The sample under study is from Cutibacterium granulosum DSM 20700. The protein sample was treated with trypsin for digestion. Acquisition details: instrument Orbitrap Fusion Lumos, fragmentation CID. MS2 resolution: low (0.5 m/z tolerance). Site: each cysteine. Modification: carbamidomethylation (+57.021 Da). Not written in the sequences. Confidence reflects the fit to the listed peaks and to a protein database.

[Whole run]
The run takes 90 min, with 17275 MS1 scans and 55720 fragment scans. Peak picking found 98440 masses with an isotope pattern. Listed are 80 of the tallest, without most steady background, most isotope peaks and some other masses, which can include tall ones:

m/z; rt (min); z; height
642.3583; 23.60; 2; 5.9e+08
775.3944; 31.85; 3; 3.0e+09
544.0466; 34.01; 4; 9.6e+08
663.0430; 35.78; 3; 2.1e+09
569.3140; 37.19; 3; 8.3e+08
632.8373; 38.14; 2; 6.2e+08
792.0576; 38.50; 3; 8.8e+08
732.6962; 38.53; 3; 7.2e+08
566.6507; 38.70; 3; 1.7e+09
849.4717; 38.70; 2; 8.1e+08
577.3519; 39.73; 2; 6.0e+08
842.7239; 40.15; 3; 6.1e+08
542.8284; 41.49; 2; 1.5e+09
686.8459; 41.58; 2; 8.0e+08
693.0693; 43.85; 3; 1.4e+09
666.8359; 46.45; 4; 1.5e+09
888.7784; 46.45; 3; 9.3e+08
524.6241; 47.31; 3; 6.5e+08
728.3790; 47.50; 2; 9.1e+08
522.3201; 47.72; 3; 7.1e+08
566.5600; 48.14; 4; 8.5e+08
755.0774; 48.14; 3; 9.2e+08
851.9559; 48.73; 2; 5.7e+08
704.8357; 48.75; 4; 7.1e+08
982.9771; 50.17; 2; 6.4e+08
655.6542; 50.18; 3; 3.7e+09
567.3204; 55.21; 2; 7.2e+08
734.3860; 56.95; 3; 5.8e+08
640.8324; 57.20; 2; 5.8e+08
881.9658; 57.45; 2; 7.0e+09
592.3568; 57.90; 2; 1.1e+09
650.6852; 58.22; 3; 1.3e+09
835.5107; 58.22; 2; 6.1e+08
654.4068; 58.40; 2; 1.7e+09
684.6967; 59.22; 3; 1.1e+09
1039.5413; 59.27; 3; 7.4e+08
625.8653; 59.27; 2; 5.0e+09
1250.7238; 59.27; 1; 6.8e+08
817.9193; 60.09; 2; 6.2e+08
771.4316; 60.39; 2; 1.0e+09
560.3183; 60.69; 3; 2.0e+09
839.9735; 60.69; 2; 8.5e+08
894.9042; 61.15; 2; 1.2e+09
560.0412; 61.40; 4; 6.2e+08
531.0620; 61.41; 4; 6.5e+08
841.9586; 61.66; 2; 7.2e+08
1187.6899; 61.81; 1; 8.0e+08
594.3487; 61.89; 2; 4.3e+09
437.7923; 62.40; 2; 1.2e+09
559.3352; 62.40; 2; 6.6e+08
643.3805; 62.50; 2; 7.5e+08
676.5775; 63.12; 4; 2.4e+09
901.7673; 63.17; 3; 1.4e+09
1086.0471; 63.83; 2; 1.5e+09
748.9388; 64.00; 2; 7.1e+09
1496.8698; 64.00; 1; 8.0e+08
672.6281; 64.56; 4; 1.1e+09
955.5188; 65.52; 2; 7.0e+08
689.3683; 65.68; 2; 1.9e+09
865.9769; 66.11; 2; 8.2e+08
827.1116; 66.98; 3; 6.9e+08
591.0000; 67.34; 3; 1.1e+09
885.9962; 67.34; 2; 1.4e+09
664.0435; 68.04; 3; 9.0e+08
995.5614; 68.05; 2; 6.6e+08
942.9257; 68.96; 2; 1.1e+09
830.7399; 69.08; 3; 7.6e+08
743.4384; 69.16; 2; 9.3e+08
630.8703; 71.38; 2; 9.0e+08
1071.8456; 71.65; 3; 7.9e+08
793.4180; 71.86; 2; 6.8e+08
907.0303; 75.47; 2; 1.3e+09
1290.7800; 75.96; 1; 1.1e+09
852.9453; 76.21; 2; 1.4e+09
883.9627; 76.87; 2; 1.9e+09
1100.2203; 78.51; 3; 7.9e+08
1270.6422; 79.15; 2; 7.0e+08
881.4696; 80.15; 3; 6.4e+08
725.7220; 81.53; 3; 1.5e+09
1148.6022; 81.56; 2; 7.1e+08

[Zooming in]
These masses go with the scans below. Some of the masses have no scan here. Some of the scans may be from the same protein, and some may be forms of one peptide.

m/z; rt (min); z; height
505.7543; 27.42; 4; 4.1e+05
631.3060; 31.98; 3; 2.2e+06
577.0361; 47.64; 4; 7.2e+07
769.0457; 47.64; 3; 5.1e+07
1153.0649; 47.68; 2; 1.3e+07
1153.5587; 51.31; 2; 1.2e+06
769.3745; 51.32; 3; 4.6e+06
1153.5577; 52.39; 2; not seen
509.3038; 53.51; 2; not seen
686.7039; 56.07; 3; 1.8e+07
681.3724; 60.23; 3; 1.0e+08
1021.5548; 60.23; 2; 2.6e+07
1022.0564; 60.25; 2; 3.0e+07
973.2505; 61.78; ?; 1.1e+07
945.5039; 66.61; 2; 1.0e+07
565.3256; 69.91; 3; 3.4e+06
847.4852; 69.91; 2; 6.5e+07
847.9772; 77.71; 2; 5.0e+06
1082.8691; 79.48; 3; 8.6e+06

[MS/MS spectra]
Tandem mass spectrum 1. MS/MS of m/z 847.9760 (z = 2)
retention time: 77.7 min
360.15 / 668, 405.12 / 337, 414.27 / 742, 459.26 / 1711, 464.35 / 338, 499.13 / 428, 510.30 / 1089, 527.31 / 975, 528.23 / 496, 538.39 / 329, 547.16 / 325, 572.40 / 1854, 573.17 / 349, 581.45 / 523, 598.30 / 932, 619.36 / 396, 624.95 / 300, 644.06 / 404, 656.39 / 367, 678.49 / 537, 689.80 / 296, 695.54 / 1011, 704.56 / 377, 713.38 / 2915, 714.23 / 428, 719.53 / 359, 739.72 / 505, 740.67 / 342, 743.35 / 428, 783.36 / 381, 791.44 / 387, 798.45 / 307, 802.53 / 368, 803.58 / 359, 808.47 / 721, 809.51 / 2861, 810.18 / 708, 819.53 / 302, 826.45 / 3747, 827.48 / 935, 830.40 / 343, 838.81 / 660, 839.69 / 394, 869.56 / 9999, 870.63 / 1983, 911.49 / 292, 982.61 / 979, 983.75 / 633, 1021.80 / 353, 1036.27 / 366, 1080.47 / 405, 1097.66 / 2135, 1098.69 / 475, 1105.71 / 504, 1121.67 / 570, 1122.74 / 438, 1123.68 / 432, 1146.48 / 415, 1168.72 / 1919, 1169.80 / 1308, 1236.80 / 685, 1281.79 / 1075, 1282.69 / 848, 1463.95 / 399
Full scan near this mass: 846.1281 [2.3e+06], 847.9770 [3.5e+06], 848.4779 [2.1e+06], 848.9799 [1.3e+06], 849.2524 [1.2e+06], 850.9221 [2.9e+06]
Top hit: NAN[Deamidated]LLADIPTVIVQGR
Posterior probability: 55%
Not ruled out: N[Deamidated]ANLLADIPTVIVQGR (confidence 40%)
Localization is not certain.
Protein: Proline iminopeptidase (L860_05090, A0A9X5R121)
Assigned peaks, taking the likeliest candidate: 360.15 (y3); 459.26 (y4); 572.40 (y5); 869.56 (y8); 982.61 (y9); 1097.66 (y10); 1168.72 (y11); 1281.79 (y12); 414.27 (b4); 527.31 (b5); 598.30 (b6); 713.38 (b7); 826.45 (b8); 1236.80 (b12); 1463.95 (b14); 510.30 (b5-NH3); 581.45 (b6-NH3); 808.47 (b8-H2O); 809.51 (b8-NH3); 1105.71 (b11-H2O); 798.45 (a8); 714.23 (b7 13C); 827.48 (b8 13C); 870.63 (y8 13C); 983.75 (y9 13C); 1098.69 (y10 13C); 1169.80 (y11 13C); 1282.69 (y12 13C)

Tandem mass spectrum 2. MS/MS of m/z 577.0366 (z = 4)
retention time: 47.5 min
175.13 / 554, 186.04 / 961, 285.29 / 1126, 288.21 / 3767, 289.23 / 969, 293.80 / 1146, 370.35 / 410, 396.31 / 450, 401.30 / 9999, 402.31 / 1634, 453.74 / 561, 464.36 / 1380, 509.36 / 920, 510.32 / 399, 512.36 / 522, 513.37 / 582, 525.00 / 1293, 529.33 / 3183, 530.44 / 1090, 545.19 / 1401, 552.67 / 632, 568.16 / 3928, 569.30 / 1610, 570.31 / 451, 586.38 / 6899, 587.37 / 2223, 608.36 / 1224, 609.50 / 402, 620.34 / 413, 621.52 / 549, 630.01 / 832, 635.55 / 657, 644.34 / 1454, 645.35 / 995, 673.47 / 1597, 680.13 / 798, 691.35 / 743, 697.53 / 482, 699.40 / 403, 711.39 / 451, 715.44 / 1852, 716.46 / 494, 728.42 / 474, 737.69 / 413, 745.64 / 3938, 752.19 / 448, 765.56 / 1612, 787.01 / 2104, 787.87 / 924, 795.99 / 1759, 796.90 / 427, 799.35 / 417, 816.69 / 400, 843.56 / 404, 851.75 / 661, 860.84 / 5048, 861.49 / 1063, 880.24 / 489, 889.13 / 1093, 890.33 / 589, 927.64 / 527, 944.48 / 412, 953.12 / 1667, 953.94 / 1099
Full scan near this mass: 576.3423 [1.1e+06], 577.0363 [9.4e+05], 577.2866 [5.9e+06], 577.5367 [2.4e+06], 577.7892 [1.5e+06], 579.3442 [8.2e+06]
Top hit: IENHYFVNHGFMTEGQLIR
Posterior probability: 99%
Protein: Proline iminopeptidase (L860_05090, A0A9X5R121)
Assigned peaks: 175.13 (y1); 288.21 (y2); 401.30 (y3); 529.33 (y4); 586.38 (y5); 293.80 (y5^2+); 715.44 (y6); 509.36 (b8^2+); 745.64 (b12^2+); 795.99 (b13^2+); 860.84 (b14^2+); 889.13 (b15^2+); 953.12 (b16^2+); 673.47 (b17^3+); 512.36 (y4-NH3); 787.01 (b13-H2O^2+); 402.31 (y3 13C); 530.44 (y4 13C); 587.37 (y5 13C); 716.46 (y6 13C)

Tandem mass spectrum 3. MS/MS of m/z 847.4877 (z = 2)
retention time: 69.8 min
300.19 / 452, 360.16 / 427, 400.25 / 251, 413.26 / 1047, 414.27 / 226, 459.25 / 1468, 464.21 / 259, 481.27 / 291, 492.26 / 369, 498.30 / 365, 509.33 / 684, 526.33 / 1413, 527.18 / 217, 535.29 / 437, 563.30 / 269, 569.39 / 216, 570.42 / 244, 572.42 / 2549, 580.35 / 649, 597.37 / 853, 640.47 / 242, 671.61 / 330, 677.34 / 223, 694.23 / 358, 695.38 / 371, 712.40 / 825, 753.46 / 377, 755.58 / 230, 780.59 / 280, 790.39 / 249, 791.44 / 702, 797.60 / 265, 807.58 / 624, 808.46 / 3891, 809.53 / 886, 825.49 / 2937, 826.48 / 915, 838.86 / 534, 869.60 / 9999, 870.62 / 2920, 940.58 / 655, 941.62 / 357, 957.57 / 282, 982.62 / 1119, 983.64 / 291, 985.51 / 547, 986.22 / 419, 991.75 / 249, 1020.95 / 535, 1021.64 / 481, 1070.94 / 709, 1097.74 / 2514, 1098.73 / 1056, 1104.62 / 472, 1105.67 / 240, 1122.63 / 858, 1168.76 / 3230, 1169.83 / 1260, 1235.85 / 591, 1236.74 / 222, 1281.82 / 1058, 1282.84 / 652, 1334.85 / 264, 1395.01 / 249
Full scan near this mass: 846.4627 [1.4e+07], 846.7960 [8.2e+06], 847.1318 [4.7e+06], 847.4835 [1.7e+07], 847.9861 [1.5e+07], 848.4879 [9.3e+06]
Top hit: NANLLADIPTVIVQGR
Posterior probability: 99%
Protein: Proline iminopeptidase (L860_05090, A0A9X5R121)
Assigned peaks: 360.16 (y3); 459.25 (y4); 572.42 (y5); 671.61 (y6); 869.60 (y8); 982.62 (y9); 1097.74 (y10); 1168.76 (y11); 1281.82 (y12); 1395.01 (y13); 300.19 (b3); 413.26 (b4); 526.33 (b5); 597.37 (b6); 712.40 (b7); 825.49 (b8); 1122.63 (b11); 1235.85 (b12); 1334.85 (b13); 509.33 (b5-NH3); 580.35 (b6-NH3); 695.38 (b7-NH3); 807.58 (b8-H2O); 808.46 (b8-NH3); 1104.62 (b11-H2O); 498.30 (a5); 569.39 (a6); 414.27 (b4 13C); 527.18 (b5 13C); 809.53 (b8-NH3 13C); 826.48 (b8 13C); 870.62 (y8 13C); 983.64 (y9 13C); 1098.73 (y10 13C); 1169.83 (y11 13C); 1236.74 (b12 13C); 1282.84 (y12 13C)

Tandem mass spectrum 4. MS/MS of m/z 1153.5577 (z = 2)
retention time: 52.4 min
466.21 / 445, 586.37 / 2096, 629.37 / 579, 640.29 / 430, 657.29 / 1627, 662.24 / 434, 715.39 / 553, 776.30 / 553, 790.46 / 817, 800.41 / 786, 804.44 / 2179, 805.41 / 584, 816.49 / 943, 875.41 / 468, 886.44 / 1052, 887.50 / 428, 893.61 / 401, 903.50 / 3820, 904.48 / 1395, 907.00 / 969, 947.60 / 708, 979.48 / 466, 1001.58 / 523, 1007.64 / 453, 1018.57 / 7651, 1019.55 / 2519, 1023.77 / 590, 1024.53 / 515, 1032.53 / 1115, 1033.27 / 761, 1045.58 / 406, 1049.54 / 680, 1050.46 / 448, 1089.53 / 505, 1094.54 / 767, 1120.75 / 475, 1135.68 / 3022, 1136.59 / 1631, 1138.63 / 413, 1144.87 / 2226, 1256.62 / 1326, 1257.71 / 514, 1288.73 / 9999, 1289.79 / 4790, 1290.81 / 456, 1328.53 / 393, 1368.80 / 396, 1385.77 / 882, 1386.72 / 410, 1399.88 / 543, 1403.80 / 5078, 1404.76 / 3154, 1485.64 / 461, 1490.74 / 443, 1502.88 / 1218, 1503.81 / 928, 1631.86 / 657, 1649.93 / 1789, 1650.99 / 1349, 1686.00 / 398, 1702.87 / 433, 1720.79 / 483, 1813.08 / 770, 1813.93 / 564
Top hit: IENHYFVN[Deamidated]HGFMTEGQLIR
Posterior probability: 98%
Protein: Proline iminopeptidase (L860_05090, A0A9X5R121)
Assigned peaks: 586.37 (y5); 715.39 (y6); 816.49 (y7); 947.60 (y8); 1094.54 (y9); 1288.73 (y11); 1403.80 (y12); 1502.88 (y13); 1649.93 (y14); 1813.08 (y15); 907.00 (y15^2+); 1032.53 (y17^2+); 657.29 (b5); 804.44 (b6); 903.50 (b7); 1018.57 (b8); 1490.74 (b12); 1720.79 (b14); 1385.77 (y12-H2O); 1631.86 (y14-H2O); 640.29 (b5-NH3); 886.44 (b7-NH3); 1001.58 (b8-NH3); 1138.63 (b9-NH3); 1702.87 (b14-H2O); 466.21 (a4); 629.37 (a5); 1144.87 (p-H2O^2+); 805.41 (b6 13C); 887.50 (b7-NH3 13C); 904.48 (b7 13C); 1019.55 (b8 13C); 1289.79 (y11 13C); 1404.76 (y12 13C); 1503.81 (y13 13C); 1650.99 (y14 13C); 1813.93 (y15 13C)

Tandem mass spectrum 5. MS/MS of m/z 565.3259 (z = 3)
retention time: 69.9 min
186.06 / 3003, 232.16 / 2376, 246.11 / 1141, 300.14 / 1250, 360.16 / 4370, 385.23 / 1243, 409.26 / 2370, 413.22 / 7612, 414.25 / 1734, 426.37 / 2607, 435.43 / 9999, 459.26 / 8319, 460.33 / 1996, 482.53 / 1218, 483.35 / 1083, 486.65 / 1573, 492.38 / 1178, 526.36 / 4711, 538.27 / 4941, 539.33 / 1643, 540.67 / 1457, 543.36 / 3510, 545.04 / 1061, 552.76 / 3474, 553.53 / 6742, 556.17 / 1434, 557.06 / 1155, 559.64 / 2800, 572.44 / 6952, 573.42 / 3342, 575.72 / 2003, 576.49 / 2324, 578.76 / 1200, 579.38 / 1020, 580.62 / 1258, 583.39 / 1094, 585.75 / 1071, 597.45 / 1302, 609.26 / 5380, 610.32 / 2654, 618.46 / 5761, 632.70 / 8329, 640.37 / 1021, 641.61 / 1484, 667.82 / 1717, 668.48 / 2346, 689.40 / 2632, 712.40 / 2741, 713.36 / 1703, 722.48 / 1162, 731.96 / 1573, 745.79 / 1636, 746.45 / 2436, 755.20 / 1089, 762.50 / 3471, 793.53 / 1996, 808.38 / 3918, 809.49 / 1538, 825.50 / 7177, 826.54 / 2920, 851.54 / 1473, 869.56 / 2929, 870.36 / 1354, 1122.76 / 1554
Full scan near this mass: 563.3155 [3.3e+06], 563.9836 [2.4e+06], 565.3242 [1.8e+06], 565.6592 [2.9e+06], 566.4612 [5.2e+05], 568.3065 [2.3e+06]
The same neutral mass as scan 3, at another charge and at about the same time. The peaks in common include that scan's b6, b7, b8, b11, y3, y4, y5 and y8.
Top hit: NANLLADIPTVIVQGR
Posterior probability: 99%
Protein: Proline iminopeptidase (L860_05090, A0A9X5R121)
Assigned peaks: 232.16 (y2); 360.16 (y3); 459.26 (y4); 572.44 (y5); 869.56 (y8); 435.43 (y8^2+); 641.61 (y12^2+); 755.20 (y14^2+); 186.06 (b2); 300.14 (b3); 526.36 (b5); 597.45 (b6); 712.40 (b7); 825.50 (b8); 1122.76 (b11); 618.46 (b12^2+); 731.96 (b14^2+); 851.54 (y8-H2O); 579.38 (b6-H2O); 552.76 (b11-H2O^2+); 385.23 (a4); 413.22 (b4 or b8^2+); 559.64 (p-H2O^3+); 460.33 (y4 13C); 573.42 (y5 13C); 826.54 (b8 13C); 870.36 (y8 13C)

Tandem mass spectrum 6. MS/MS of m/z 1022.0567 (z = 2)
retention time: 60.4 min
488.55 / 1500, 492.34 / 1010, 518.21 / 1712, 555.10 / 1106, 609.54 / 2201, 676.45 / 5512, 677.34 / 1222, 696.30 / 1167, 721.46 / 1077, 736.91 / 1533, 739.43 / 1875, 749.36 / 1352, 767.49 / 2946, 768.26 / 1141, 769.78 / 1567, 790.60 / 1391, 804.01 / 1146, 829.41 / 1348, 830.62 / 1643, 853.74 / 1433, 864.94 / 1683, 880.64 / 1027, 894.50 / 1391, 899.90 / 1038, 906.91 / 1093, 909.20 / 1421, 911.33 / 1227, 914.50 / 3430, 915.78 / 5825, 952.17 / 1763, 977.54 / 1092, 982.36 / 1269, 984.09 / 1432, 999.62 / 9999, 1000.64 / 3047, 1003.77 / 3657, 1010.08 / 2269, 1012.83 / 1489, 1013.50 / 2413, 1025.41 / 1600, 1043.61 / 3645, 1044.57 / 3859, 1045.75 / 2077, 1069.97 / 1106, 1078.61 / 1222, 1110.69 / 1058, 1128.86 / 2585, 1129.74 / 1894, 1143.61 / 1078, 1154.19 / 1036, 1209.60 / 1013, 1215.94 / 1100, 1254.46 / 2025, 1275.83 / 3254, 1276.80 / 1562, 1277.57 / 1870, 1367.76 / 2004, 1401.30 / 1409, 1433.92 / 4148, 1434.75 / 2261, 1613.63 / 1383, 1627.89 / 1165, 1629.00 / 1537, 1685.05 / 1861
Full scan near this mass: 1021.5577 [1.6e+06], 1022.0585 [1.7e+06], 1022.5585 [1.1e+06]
Top hit: IVMAGHSAFEPLITSELVK selected as M+1
Posterior probability: 99%
Protein: Proline iminopeptidase (L860_05090, A0A9X5R121)
Assigned peaks: 488.55 (y4); 676.45 (y6); 999.62 (y9); 1128.86 (y10); 1275.83 (y11); 1433.92 (y13); 1627.89 (y15); 915.78 (y17^2+); 609.54 (b6); 767.49 (b8); 914.50 (b9); 1043.61 (b10); 739.43 (a8); 1012.83 (p-H2O^2+); 677.34 (y6 13C); 1000.64 (y9 13C); 1129.74 (y10 13C); 1276.80 (y11 13C); 1434.75 (y13 13C)

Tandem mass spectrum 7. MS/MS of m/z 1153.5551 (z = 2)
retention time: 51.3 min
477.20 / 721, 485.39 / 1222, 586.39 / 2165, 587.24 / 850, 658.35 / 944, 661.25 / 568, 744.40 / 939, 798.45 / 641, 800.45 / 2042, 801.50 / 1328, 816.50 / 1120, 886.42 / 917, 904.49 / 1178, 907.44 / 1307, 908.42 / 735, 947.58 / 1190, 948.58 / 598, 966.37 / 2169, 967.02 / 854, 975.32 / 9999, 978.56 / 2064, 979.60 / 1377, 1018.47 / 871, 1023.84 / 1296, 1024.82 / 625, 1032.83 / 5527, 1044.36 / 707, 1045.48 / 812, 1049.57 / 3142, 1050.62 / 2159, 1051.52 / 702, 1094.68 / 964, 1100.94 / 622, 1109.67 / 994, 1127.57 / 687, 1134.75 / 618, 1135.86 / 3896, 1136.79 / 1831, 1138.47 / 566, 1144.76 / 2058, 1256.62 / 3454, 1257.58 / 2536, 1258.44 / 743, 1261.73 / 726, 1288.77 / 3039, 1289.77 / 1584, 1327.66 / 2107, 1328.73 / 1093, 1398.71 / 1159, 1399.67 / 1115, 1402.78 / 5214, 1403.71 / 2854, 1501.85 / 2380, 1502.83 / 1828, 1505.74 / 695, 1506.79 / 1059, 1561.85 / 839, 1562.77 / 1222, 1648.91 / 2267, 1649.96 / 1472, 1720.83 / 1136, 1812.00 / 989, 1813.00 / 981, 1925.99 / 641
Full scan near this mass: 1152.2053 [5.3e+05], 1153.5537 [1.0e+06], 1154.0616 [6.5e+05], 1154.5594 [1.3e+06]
The same precursor as scan 4. A modification may sit on another residue here, which would move the fragments between the two sites. The peaks in common include that scan's b8, b14, y5, y7, y8, y9, y11 and y17^2+.
Top hit: IEN[Deamidated]HYFVNHGFMTEGQLIR
Posterior probability: 90%
Protein: Proline iminopeptidase (L860_05090, A0A9X5R121)
Assigned peaks: 586.39 (y5); 816.50 (y7); 947.58 (y8); 1094.68 (y9); 1288.77 (y11); 1402.78 (y12); 1501.85 (y13); 1648.91 (y14); 1812.00 (y15); 975.32 (y16^2+); 1032.83 (y17^2+); 658.35 (b5); 904.49 (b7); 1018.47 (b8); 1720.83 (b14); 798.45 (y7-H2O); 1134.75 (y10-NH3); 477.20 (b4-H2O); 886.42 (b7-H2O); 1138.47 (b9-NH3); 1127.57 (a9); 1144.76 (p-H2O^2+); 587.24 (y5 13C); 948.58 (y8 13C); 1289.77 (y11 13C); 1403.71 (y12 13C); 1502.83 (y13 13C); 1649.96 (y14 13C); 1813.00 (y15 13C)

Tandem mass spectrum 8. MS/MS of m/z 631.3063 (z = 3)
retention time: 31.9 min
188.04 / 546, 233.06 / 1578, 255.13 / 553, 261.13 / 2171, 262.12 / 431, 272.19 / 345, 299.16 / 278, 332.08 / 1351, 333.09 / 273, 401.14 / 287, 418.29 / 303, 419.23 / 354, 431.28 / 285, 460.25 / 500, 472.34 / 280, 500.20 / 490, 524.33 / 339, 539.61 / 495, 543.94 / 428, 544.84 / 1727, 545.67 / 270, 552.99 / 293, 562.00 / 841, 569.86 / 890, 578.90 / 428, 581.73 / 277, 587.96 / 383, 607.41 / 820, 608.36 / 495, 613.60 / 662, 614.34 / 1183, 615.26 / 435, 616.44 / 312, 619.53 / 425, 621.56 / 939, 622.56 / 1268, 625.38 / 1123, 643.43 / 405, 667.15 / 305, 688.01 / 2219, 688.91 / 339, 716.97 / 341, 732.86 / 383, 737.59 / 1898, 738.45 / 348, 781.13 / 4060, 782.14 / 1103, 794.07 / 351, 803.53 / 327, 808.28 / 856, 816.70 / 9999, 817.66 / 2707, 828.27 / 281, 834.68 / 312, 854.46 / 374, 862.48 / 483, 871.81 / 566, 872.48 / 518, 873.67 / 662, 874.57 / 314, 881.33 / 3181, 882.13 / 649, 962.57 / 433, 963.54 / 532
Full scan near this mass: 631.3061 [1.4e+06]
Top hit: MEASVDHTREEFATIR
Posterior probability: 99%
Protein: Ribosome-recycling factor (frr, U1GP17)
Assigned peaks: 460.25 (y4); 607.41 (y5); 562.00 (y9^2+); 688.01 (y11^2+); 737.59 (y12^2+); 781.13 (y13^2+); 816.70 (y14^2+); 544.84 (y14^3+); 881.33 (y15^2+); 261.13 (b2); 332.08 (b3); 419.23 (b4); 578.90 (b10^2+); 643.43 (b11^2+); 716.97 (b12^2+); 621.56 (y10-H2O^2+); 401.14 (b4-H2O); 569.86 (b10-H2O^2+); 233.06 (a2); 625.38 (p-H2O^3+)

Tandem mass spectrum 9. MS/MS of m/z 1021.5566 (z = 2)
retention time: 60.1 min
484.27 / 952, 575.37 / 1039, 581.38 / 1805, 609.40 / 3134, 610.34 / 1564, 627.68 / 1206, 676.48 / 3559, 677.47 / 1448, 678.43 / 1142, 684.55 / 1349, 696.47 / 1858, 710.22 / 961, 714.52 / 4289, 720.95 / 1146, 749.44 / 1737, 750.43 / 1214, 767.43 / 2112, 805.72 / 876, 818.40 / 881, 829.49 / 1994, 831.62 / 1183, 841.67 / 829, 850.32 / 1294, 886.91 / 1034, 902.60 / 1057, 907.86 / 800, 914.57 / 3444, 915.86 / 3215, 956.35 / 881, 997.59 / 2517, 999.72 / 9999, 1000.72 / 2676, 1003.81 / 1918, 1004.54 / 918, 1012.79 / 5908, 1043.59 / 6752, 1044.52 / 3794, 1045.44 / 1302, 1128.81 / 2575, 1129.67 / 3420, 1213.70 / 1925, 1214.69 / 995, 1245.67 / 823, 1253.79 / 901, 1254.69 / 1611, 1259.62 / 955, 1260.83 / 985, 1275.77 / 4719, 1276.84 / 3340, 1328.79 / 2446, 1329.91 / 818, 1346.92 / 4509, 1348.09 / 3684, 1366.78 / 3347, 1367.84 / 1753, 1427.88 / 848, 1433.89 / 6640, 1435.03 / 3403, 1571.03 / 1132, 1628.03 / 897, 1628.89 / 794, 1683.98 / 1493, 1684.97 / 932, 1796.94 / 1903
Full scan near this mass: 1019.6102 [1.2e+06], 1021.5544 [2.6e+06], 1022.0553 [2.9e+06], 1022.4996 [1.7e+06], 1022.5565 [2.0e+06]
Top hit: IVMAGHSAFEPLITSELVK
Posterior probability: 99%
Protein: Proline iminopeptidase (L860_05090, A0A9X5R121)
Assigned peaks: 575.37 (y5); 676.48 (y6); 902.60 (y8); 999.72 (y9); 1128.81 (y10); 1275.77 (y11); 1346.92 (y12); 1433.89 (y13); 1571.03 (y14); 1628.03 (y15); 850.32 (y16^2+); 915.86 (y17^2+); 609.40 (b6); 696.47 (b7); 767.43 (b8); 914.57 (b9); 1043.59 (b10); 1253.79 (b12); 1366.78 (b13); 1683.98 (b16); 1796.94 (b17); 1328.79 (y12-H2O); 749.44 (b8-H2O); 581.38 (a6); 1012.79 (p-H2O^2+); 610.34 (b6 13C); 677.47 (y6 13C); 1000.72 (y9 13C); 1044.52 (b10 13C); 1276.84 (y11 13C); 1329.91 (y12-H2O 13C); 1348.09 (y12 13C); 1367.84 (b13 13C); 1435.03 (y13 13C); 1628.89 (y15 13C); 1684.97 (b16 13C)

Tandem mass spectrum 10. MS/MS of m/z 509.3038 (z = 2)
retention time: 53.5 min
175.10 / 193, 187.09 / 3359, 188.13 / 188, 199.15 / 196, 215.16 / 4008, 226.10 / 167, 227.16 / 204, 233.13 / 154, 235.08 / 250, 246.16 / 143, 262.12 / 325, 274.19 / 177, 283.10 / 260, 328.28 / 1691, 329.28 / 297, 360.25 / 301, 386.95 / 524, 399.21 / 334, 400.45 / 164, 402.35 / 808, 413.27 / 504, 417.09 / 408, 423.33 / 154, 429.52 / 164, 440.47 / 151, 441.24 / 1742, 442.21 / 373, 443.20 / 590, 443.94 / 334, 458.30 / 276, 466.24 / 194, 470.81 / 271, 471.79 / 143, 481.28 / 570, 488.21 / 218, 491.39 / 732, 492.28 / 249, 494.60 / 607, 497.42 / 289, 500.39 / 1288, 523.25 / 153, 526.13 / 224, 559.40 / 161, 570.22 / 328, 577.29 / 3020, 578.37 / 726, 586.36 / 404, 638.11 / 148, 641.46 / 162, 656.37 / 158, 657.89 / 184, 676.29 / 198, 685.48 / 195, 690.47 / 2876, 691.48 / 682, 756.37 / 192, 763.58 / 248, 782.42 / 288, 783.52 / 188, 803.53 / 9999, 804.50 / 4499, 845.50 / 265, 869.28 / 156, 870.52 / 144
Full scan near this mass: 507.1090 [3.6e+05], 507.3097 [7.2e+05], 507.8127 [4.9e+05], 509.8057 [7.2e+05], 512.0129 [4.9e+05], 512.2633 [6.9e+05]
Top hit: TILIAPFDK
Posterior probability: 99%
Protein: Ribosome-recycling factor (frr, U1GP17)
Assigned peaks: 262.12 (y2); 577.29 (y5); 690.47 (y6); 803.53 (y7); 402.35 (y7^2+); 215.16 (b2); 328.28 (b3); 441.24 (b4); 488.21 (y4-H2O); 187.09 (a2); 500.39 (p-H2O^2+); 442.21 (b4 13C); 578.37 (y5 13C); 691.48 (y6 13C); 804.50 (y7 13C)

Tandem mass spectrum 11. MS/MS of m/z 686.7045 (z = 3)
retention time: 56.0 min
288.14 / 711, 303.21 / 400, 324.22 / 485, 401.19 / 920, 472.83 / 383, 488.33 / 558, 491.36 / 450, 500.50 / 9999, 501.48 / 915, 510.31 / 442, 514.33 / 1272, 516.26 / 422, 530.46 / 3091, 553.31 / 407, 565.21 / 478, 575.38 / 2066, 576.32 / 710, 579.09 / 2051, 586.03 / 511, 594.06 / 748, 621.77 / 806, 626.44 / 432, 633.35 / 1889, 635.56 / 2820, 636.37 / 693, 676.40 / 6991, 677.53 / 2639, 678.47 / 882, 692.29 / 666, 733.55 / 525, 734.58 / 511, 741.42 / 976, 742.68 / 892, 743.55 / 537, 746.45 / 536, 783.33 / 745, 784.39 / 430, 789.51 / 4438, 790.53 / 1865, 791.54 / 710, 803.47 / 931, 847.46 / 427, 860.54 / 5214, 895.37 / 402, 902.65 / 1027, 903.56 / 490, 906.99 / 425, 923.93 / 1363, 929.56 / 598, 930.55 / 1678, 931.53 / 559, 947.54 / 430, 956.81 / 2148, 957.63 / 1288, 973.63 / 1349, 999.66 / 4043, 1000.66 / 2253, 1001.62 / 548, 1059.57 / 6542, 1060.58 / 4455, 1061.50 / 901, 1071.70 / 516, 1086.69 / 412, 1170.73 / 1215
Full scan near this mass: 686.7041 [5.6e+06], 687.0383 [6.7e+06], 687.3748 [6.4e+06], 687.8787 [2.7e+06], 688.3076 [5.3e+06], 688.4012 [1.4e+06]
Against scan 9, the neutral mass is about 15.99 Da heavier. Shared peaks include that scan's y5, y6, y8 and y9. Shifted by that mass, divided by the ion's charge: scan 9's b8 to 783.33, b9 to 930.55, b10 to 1059.57, y17^2+ to 923.93.
Top hit: IVM[Oxidation]AGHSAFEPLITSELVK
Posterior probability: 99%
Protein: Proline iminopeptidase (L860_05090, A0A9X5R121)
Assigned peaks: 575.38 (y5); 676.40 (y6); 789.51 (y7); 902.65 (y8); 999.66 (y9); 500.50 (y9^2+); 923.93 (y17^2+); 783.33 (b8); 930.55 (b9); 1059.57 (b10); 530.46 (b10^2+); 579.09 (b11^2+); 635.56 (b12^2+); 742.68 (b14^2+); 906.99 (b17^2+); 956.81 (b18^2+); 491.36 (y9-H2O^2+); 626.44 (b12-H2O^2+); 947.54 (b18-H2O^2+); 576.32 (y5 13C); 677.53 (y6 13C); 784.39 (b8 13C); 790.53 (y7 13C); 903.56 (y8 13C); 931.53 (b9 13C); 1000.66 (y9 13C); 1060.58 (b10 13C)

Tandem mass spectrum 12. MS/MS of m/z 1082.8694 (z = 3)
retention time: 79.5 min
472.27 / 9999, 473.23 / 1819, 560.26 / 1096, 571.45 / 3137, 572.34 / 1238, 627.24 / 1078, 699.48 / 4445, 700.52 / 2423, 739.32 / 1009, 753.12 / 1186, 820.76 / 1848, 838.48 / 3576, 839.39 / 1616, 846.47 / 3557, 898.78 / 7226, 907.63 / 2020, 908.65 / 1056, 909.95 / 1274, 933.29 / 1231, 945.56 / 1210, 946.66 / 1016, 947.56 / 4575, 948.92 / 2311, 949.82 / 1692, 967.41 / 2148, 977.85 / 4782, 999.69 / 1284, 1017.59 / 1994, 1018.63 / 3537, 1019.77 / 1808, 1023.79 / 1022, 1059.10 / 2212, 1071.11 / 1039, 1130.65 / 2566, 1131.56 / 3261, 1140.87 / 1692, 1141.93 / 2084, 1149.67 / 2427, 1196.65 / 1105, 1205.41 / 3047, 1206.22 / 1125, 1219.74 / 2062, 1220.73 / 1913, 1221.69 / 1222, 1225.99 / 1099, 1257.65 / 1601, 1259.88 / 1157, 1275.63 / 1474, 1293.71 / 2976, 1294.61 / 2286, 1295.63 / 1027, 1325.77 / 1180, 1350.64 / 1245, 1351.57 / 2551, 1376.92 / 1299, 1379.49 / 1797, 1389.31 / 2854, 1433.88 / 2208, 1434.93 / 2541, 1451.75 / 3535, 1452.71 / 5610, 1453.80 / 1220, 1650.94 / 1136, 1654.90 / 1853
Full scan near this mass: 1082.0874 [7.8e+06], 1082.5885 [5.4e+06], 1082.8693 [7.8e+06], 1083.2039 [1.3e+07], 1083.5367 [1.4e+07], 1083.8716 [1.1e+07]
Top hit: MFDTLMVEYYGTPTPLQQLATFQVPEAR
Posterior probability: 99%
Protein: Ribosome-recycling factor (frr, U1GP17)
Assigned peaks: 472.27 (y4); 571.45 (y5); 699.48 (y6); 846.47 (y7); 947.56 (y8); 1018.63 (y9); 1131.56 (y10); 1259.88 (y11); 898.78 (y16^2+); 977.85 (y18^2+); 1140.87 (y20^2+); 1205.41 (y21^2+); 1376.92 (y24^2+); 739.32 (b6); 838.48 (b7); 967.41 (b8); 1130.65 (b9); 1293.71 (b10); 1350.64 (b11); 1451.75 (b12); 1275.63 (b10-H2O); 1379.49 (b24-H2O^2+); 473.23 (y4 13C); 572.34 (y5 13C); 700.52 (y6 13C); 839.39 (b7 13C); 1019.77 (y9 13C); 1294.61 (b10 13C)

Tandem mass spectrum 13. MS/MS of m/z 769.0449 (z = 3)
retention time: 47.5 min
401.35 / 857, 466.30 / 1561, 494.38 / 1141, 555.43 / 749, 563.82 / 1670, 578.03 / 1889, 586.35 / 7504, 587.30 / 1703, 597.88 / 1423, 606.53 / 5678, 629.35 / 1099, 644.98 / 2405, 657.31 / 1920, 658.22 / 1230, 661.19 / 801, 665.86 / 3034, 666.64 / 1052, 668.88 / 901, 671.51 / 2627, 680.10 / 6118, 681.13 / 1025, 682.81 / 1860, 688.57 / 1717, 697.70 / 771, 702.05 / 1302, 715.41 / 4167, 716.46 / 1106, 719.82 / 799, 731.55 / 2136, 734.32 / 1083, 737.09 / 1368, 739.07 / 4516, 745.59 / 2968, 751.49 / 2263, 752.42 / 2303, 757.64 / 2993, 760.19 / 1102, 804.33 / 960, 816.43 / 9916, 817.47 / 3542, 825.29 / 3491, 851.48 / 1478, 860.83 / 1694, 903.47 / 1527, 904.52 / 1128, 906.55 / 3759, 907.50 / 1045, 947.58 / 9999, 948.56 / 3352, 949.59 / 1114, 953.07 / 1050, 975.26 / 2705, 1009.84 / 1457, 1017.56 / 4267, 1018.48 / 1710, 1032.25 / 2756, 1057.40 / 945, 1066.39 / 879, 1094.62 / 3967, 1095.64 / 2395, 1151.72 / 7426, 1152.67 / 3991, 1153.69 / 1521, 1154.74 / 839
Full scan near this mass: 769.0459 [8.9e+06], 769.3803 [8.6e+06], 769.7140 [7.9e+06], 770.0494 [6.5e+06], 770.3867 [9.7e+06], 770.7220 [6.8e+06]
Same neutral mass as scan 2, in a different charge state and at about the same time. Recurring here: scan 2's b12^2+, b16^2+, y3, y5 and y6.
Top hit: IENHYFVNHGFMTEGQLIR
Posterior probability: 99%
Protein: Proline iminopeptidase (L860_05090, A0A9X5R121)
Assigned peaks: 401.35 (y3); 586.35 (y5); 715.41 (y6); 816.43 (y7); 947.58 (y8); 1094.62 (y9); 1151.72 (y10); 644.98 (y11^2+); 702.05 (y12^2+); 751.49 (y13^2+); 825.29 (y14^2+); 906.55 (y15^2+); 975.26 (y16^2+); 1032.25 (y17^2+); 494.38 (b4); 657.31 (b5); 804.33 (b6); 903.47 (b7); 1017.56 (b8); 578.03 (b9^2+); 606.53 (b10^2+); 680.10 (b11^2+); 745.59 (b12^2+); 953.07 (b16^2+); 1009.84 (b17^2+); 1066.39 (b18^2+); 851.48 (b14-H2O^2+); 466.30 (a4); 629.35 (a5); 587.30 (y5 13C); 716.46 (y6 13C); 817.47 (y7 13C); 904.52 (b7 13C); 948.56 (y8 13C); 1018.48 (b8 13C); 1095.64 (y9 13C); 1152.67 (y10 13C)

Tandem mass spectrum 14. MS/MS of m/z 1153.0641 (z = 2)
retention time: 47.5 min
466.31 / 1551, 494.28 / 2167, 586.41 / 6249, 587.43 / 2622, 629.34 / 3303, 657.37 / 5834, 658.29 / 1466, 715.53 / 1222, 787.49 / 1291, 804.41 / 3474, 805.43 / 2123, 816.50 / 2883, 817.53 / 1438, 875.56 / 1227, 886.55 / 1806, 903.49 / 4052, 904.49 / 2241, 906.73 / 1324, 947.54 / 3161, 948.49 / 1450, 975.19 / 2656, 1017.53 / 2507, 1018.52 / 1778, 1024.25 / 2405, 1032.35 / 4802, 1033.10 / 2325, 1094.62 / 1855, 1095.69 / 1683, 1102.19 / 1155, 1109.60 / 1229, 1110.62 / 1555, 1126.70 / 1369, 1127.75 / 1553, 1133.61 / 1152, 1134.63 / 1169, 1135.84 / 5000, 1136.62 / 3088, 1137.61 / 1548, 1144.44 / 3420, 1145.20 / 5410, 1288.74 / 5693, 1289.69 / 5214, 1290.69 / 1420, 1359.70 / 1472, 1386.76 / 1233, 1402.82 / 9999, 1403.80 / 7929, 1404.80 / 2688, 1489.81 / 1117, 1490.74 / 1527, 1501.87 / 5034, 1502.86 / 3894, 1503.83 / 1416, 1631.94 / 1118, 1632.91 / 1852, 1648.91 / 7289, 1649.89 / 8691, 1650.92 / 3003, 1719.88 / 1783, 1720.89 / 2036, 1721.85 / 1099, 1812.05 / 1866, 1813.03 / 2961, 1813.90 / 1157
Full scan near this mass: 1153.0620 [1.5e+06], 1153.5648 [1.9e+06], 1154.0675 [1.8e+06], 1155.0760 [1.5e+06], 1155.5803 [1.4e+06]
The same neutral mass as scan 13, in a different charge state and at about the same time. Shared peaks include that scan's y5, y6, y7, y8, y9, y15^2+, y16^2+ and y17^2+.
Top hit: IENHYFVNHGFMTEGQLIR
Posterior probability: 99%
Protein: Proline iminopeptidase (L860_05090, A0A9X5R121)
Assigned peaks: 586.41 (y5); 715.53 (y6); 816.50 (y7); 947.54 (y8); 1094.62 (y9); 1288.74 (y11); 1402.82 (y12); 1501.87 (y13); 1648.91 (y14); 1812.05 (y15); 906.73 (y15^2+); 975.19 (y16^2+); 1032.35 (y17^2+); 494.28 (b4); 657.37 (b5); 804.41 (b6); 903.49 (b7); 1017.53 (b8); 1489.81 (b12); 1719.88 (b14); 1133.61 (y10-H2O); 1134.63 (y10-NH3); 1631.94 (y14-NH3); 787.49 (b6-NH3); 886.55 (b7-NH3); 466.31 (a4); 629.34 (a5); 875.56 (a7); 1144.44 (p-H2O^2+); 587.43 (y5 13C); 658.29 (b5 13C); 805.43 (b6 13C); 817.53 (y7 13C); 904.49 (b7 13C); 948.49 (y8 13C); 1018.52 (b8 13C); 1289.69 (y11 13C); 1403.80 (y12 13C); 1502.86 (y13 13C); 1649.89 (y14 13C); 1720.89 (b14 13C)

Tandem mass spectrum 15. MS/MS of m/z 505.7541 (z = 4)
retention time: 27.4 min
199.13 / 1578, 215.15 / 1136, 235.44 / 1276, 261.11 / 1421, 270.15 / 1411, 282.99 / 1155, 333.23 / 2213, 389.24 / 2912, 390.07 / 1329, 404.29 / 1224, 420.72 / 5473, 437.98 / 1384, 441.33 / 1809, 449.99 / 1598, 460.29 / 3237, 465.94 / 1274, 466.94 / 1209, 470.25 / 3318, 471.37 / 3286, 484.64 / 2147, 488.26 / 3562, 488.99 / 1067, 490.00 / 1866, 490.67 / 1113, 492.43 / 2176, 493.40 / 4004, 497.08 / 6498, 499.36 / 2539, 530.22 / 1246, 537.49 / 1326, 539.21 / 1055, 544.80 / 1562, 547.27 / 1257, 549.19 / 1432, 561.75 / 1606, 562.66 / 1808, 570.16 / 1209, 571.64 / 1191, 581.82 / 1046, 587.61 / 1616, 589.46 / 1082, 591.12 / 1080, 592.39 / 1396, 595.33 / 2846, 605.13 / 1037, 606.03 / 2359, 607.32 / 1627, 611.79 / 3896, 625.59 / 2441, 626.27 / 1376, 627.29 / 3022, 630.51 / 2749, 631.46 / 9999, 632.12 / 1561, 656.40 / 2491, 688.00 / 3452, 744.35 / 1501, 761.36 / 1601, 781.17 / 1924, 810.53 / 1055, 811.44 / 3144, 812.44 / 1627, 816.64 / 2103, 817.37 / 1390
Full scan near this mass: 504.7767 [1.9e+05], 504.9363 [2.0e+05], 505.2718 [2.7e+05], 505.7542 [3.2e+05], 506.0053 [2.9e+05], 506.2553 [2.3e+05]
Compared with scan 8, this peptide measures about 128.09 Da heavier. The peaks in common include that scan's y5, y9^2+ and y11^2+. Shifted by that mass: scan 8's b4 to 547.27 (b5 here).
Top hit: KMEASVDHTREEFATIR
Posterior probability: 99%
Protein: Ribosome-recycling factor (frr, U1GP17)
Assigned peaks: 607.32 (y5); 561.75 (y9^2+); 630.51 (y10^2+); 420.72 (y10^3+); 688.00 (y11^2+); 631.46 (y16^3+); 547.27 (b5); 761.36 (b7); 449.99 (b8^2+); 530.22 (b5-NH3); 744.35 (b7-NH3); 389.24 (y3 or b3); 460.29 (y4 or b4); 781.17 (y13^2+ or b13^2+); 816.64 (y14^2+ or b14^2+)

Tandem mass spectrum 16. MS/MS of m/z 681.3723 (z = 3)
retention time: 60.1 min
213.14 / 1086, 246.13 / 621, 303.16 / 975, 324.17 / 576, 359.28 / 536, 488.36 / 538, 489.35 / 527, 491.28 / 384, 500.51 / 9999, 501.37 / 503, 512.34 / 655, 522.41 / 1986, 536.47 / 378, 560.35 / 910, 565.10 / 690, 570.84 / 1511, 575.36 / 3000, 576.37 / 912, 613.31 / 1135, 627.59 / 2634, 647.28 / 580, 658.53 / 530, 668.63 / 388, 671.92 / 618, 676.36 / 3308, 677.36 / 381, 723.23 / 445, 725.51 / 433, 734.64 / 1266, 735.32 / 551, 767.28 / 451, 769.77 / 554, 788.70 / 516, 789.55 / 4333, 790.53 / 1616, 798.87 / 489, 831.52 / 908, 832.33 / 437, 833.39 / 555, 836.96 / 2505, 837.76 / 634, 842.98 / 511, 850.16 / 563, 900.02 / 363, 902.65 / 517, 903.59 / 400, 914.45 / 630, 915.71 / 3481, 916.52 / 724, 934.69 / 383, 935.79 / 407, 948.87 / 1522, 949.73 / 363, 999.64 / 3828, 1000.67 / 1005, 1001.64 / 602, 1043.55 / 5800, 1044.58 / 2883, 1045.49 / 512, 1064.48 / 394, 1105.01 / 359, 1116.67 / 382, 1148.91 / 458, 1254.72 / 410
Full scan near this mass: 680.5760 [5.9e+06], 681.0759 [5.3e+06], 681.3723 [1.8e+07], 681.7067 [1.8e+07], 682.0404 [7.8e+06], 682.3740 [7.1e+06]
Same neutral mass as scan 9, at another charge and at about the same time. Shared peaks include that scan's b9, b10, y5, y6, y8, y9, y16^2+ and y17^2+.
Top hit: IVMAGHSAFEPLITSELVK
Posterior probability: 99%
Protein: Proline iminopeptidase (L860_05090, A0A9X5R121)
Assigned peaks: 246.13 (y2); 359.28 (y3); 488.36 (y4); 575.36 (y5); 676.36 (y6); 789.55 (y7); 902.65 (y8); 999.64 (y9); 500.51 (y9^2+); 565.10 (y10^2+); 850.16 (y16^2+); 915.71 (y17^2+); 213.14 (b2); 767.28 (b8); 914.45 (b9); 1043.55 (b10); 522.41 (b10^2+); 570.84 (b11^2+); 627.59 (b12^2+); 734.64 (b14^2+); 948.87 (b18^2+); 833.39 (b16-H2O^2+); 576.37 (y5 13C); 677.36 (y6 13C); 790.53 (y7 13C); 1000.67 (y9 13C); 1044.58 (b10 13C)

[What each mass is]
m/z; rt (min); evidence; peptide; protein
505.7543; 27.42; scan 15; KMEASVDHTREEFATIR; frr
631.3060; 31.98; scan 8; MEASVDHTREEFATIR; frr
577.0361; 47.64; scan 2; IENHYFVNHGFMTEGQLIR; Proline iminopeptidase (A0A9X5R121)
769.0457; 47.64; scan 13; IENHYFVNHGFMTEGQLIR; Proline iminopeptidase (A0A9X5R121)
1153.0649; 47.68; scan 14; IENHYFVNHGFMTEGQLIR; Proline iminopeptidase (A0A9X5R121)
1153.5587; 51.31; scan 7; IEN[Deamidated]HYFVNHGFMTEGQLIR; Proline iminopeptidase (A0A9X5R121)
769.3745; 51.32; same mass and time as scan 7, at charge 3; IEN[Deamidated]HYFVNHGFMTEGQLIR; Proline iminopeptidase (A0A9X5R121)
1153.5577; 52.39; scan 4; IENHYFVN[Deamidated]HGFMTEGQLIR; Proline iminopeptidase (A0A9X5R121)
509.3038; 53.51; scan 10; TILIAPFDK; frr
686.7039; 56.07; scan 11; IVM[Oxidation]AGHSAFEPLITSELVK; Proline iminopeptidase (A0A9X5R121)
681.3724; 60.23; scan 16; IVMAGHSAFEPLITSELVK; Proline iminopeptidase (A0A9X5R121)
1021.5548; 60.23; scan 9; IVMAGHSAFEPLITSELVK; Proline iminopeptidase (A0A9X5R121)
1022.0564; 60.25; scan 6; IVMAGHSAFEPLITSELVK selected as M+1; Proline iminopeptidase (A0A9X5R121)
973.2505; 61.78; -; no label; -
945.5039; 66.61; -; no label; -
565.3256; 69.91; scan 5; NANLLADIPTVIVQGR; Proline iminopeptidase (A0A9X5R121)
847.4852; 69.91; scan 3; NANLLADIPTVIVQGR; Proline iminopeptidase (A0A9X5R121)
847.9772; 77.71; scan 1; NAN[Deamidated]LLADIPTVIVQGR (site uncertain); Proline iminopeptidase (A0A9X5R121)
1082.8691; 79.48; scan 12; MFDTLMVEYYGTPTPLQQLATFQVPEAR; frr

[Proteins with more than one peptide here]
- Scans 1, 2, 3, 4, 5, 6, 7, 9, 11, 13, 14 and 16: 3 peptides of Proline iminopeptidase (L860_05090, A0A9X5R121). These scans cover residues 251-285 and 309-327 of its 335 residues.
- Scans 8, 10, 12 and 15: 4 peptides of Ribosome-recycling factor (frr, U1GP17). These scans cover residues 12-28 and 36-72 of its 185 residues.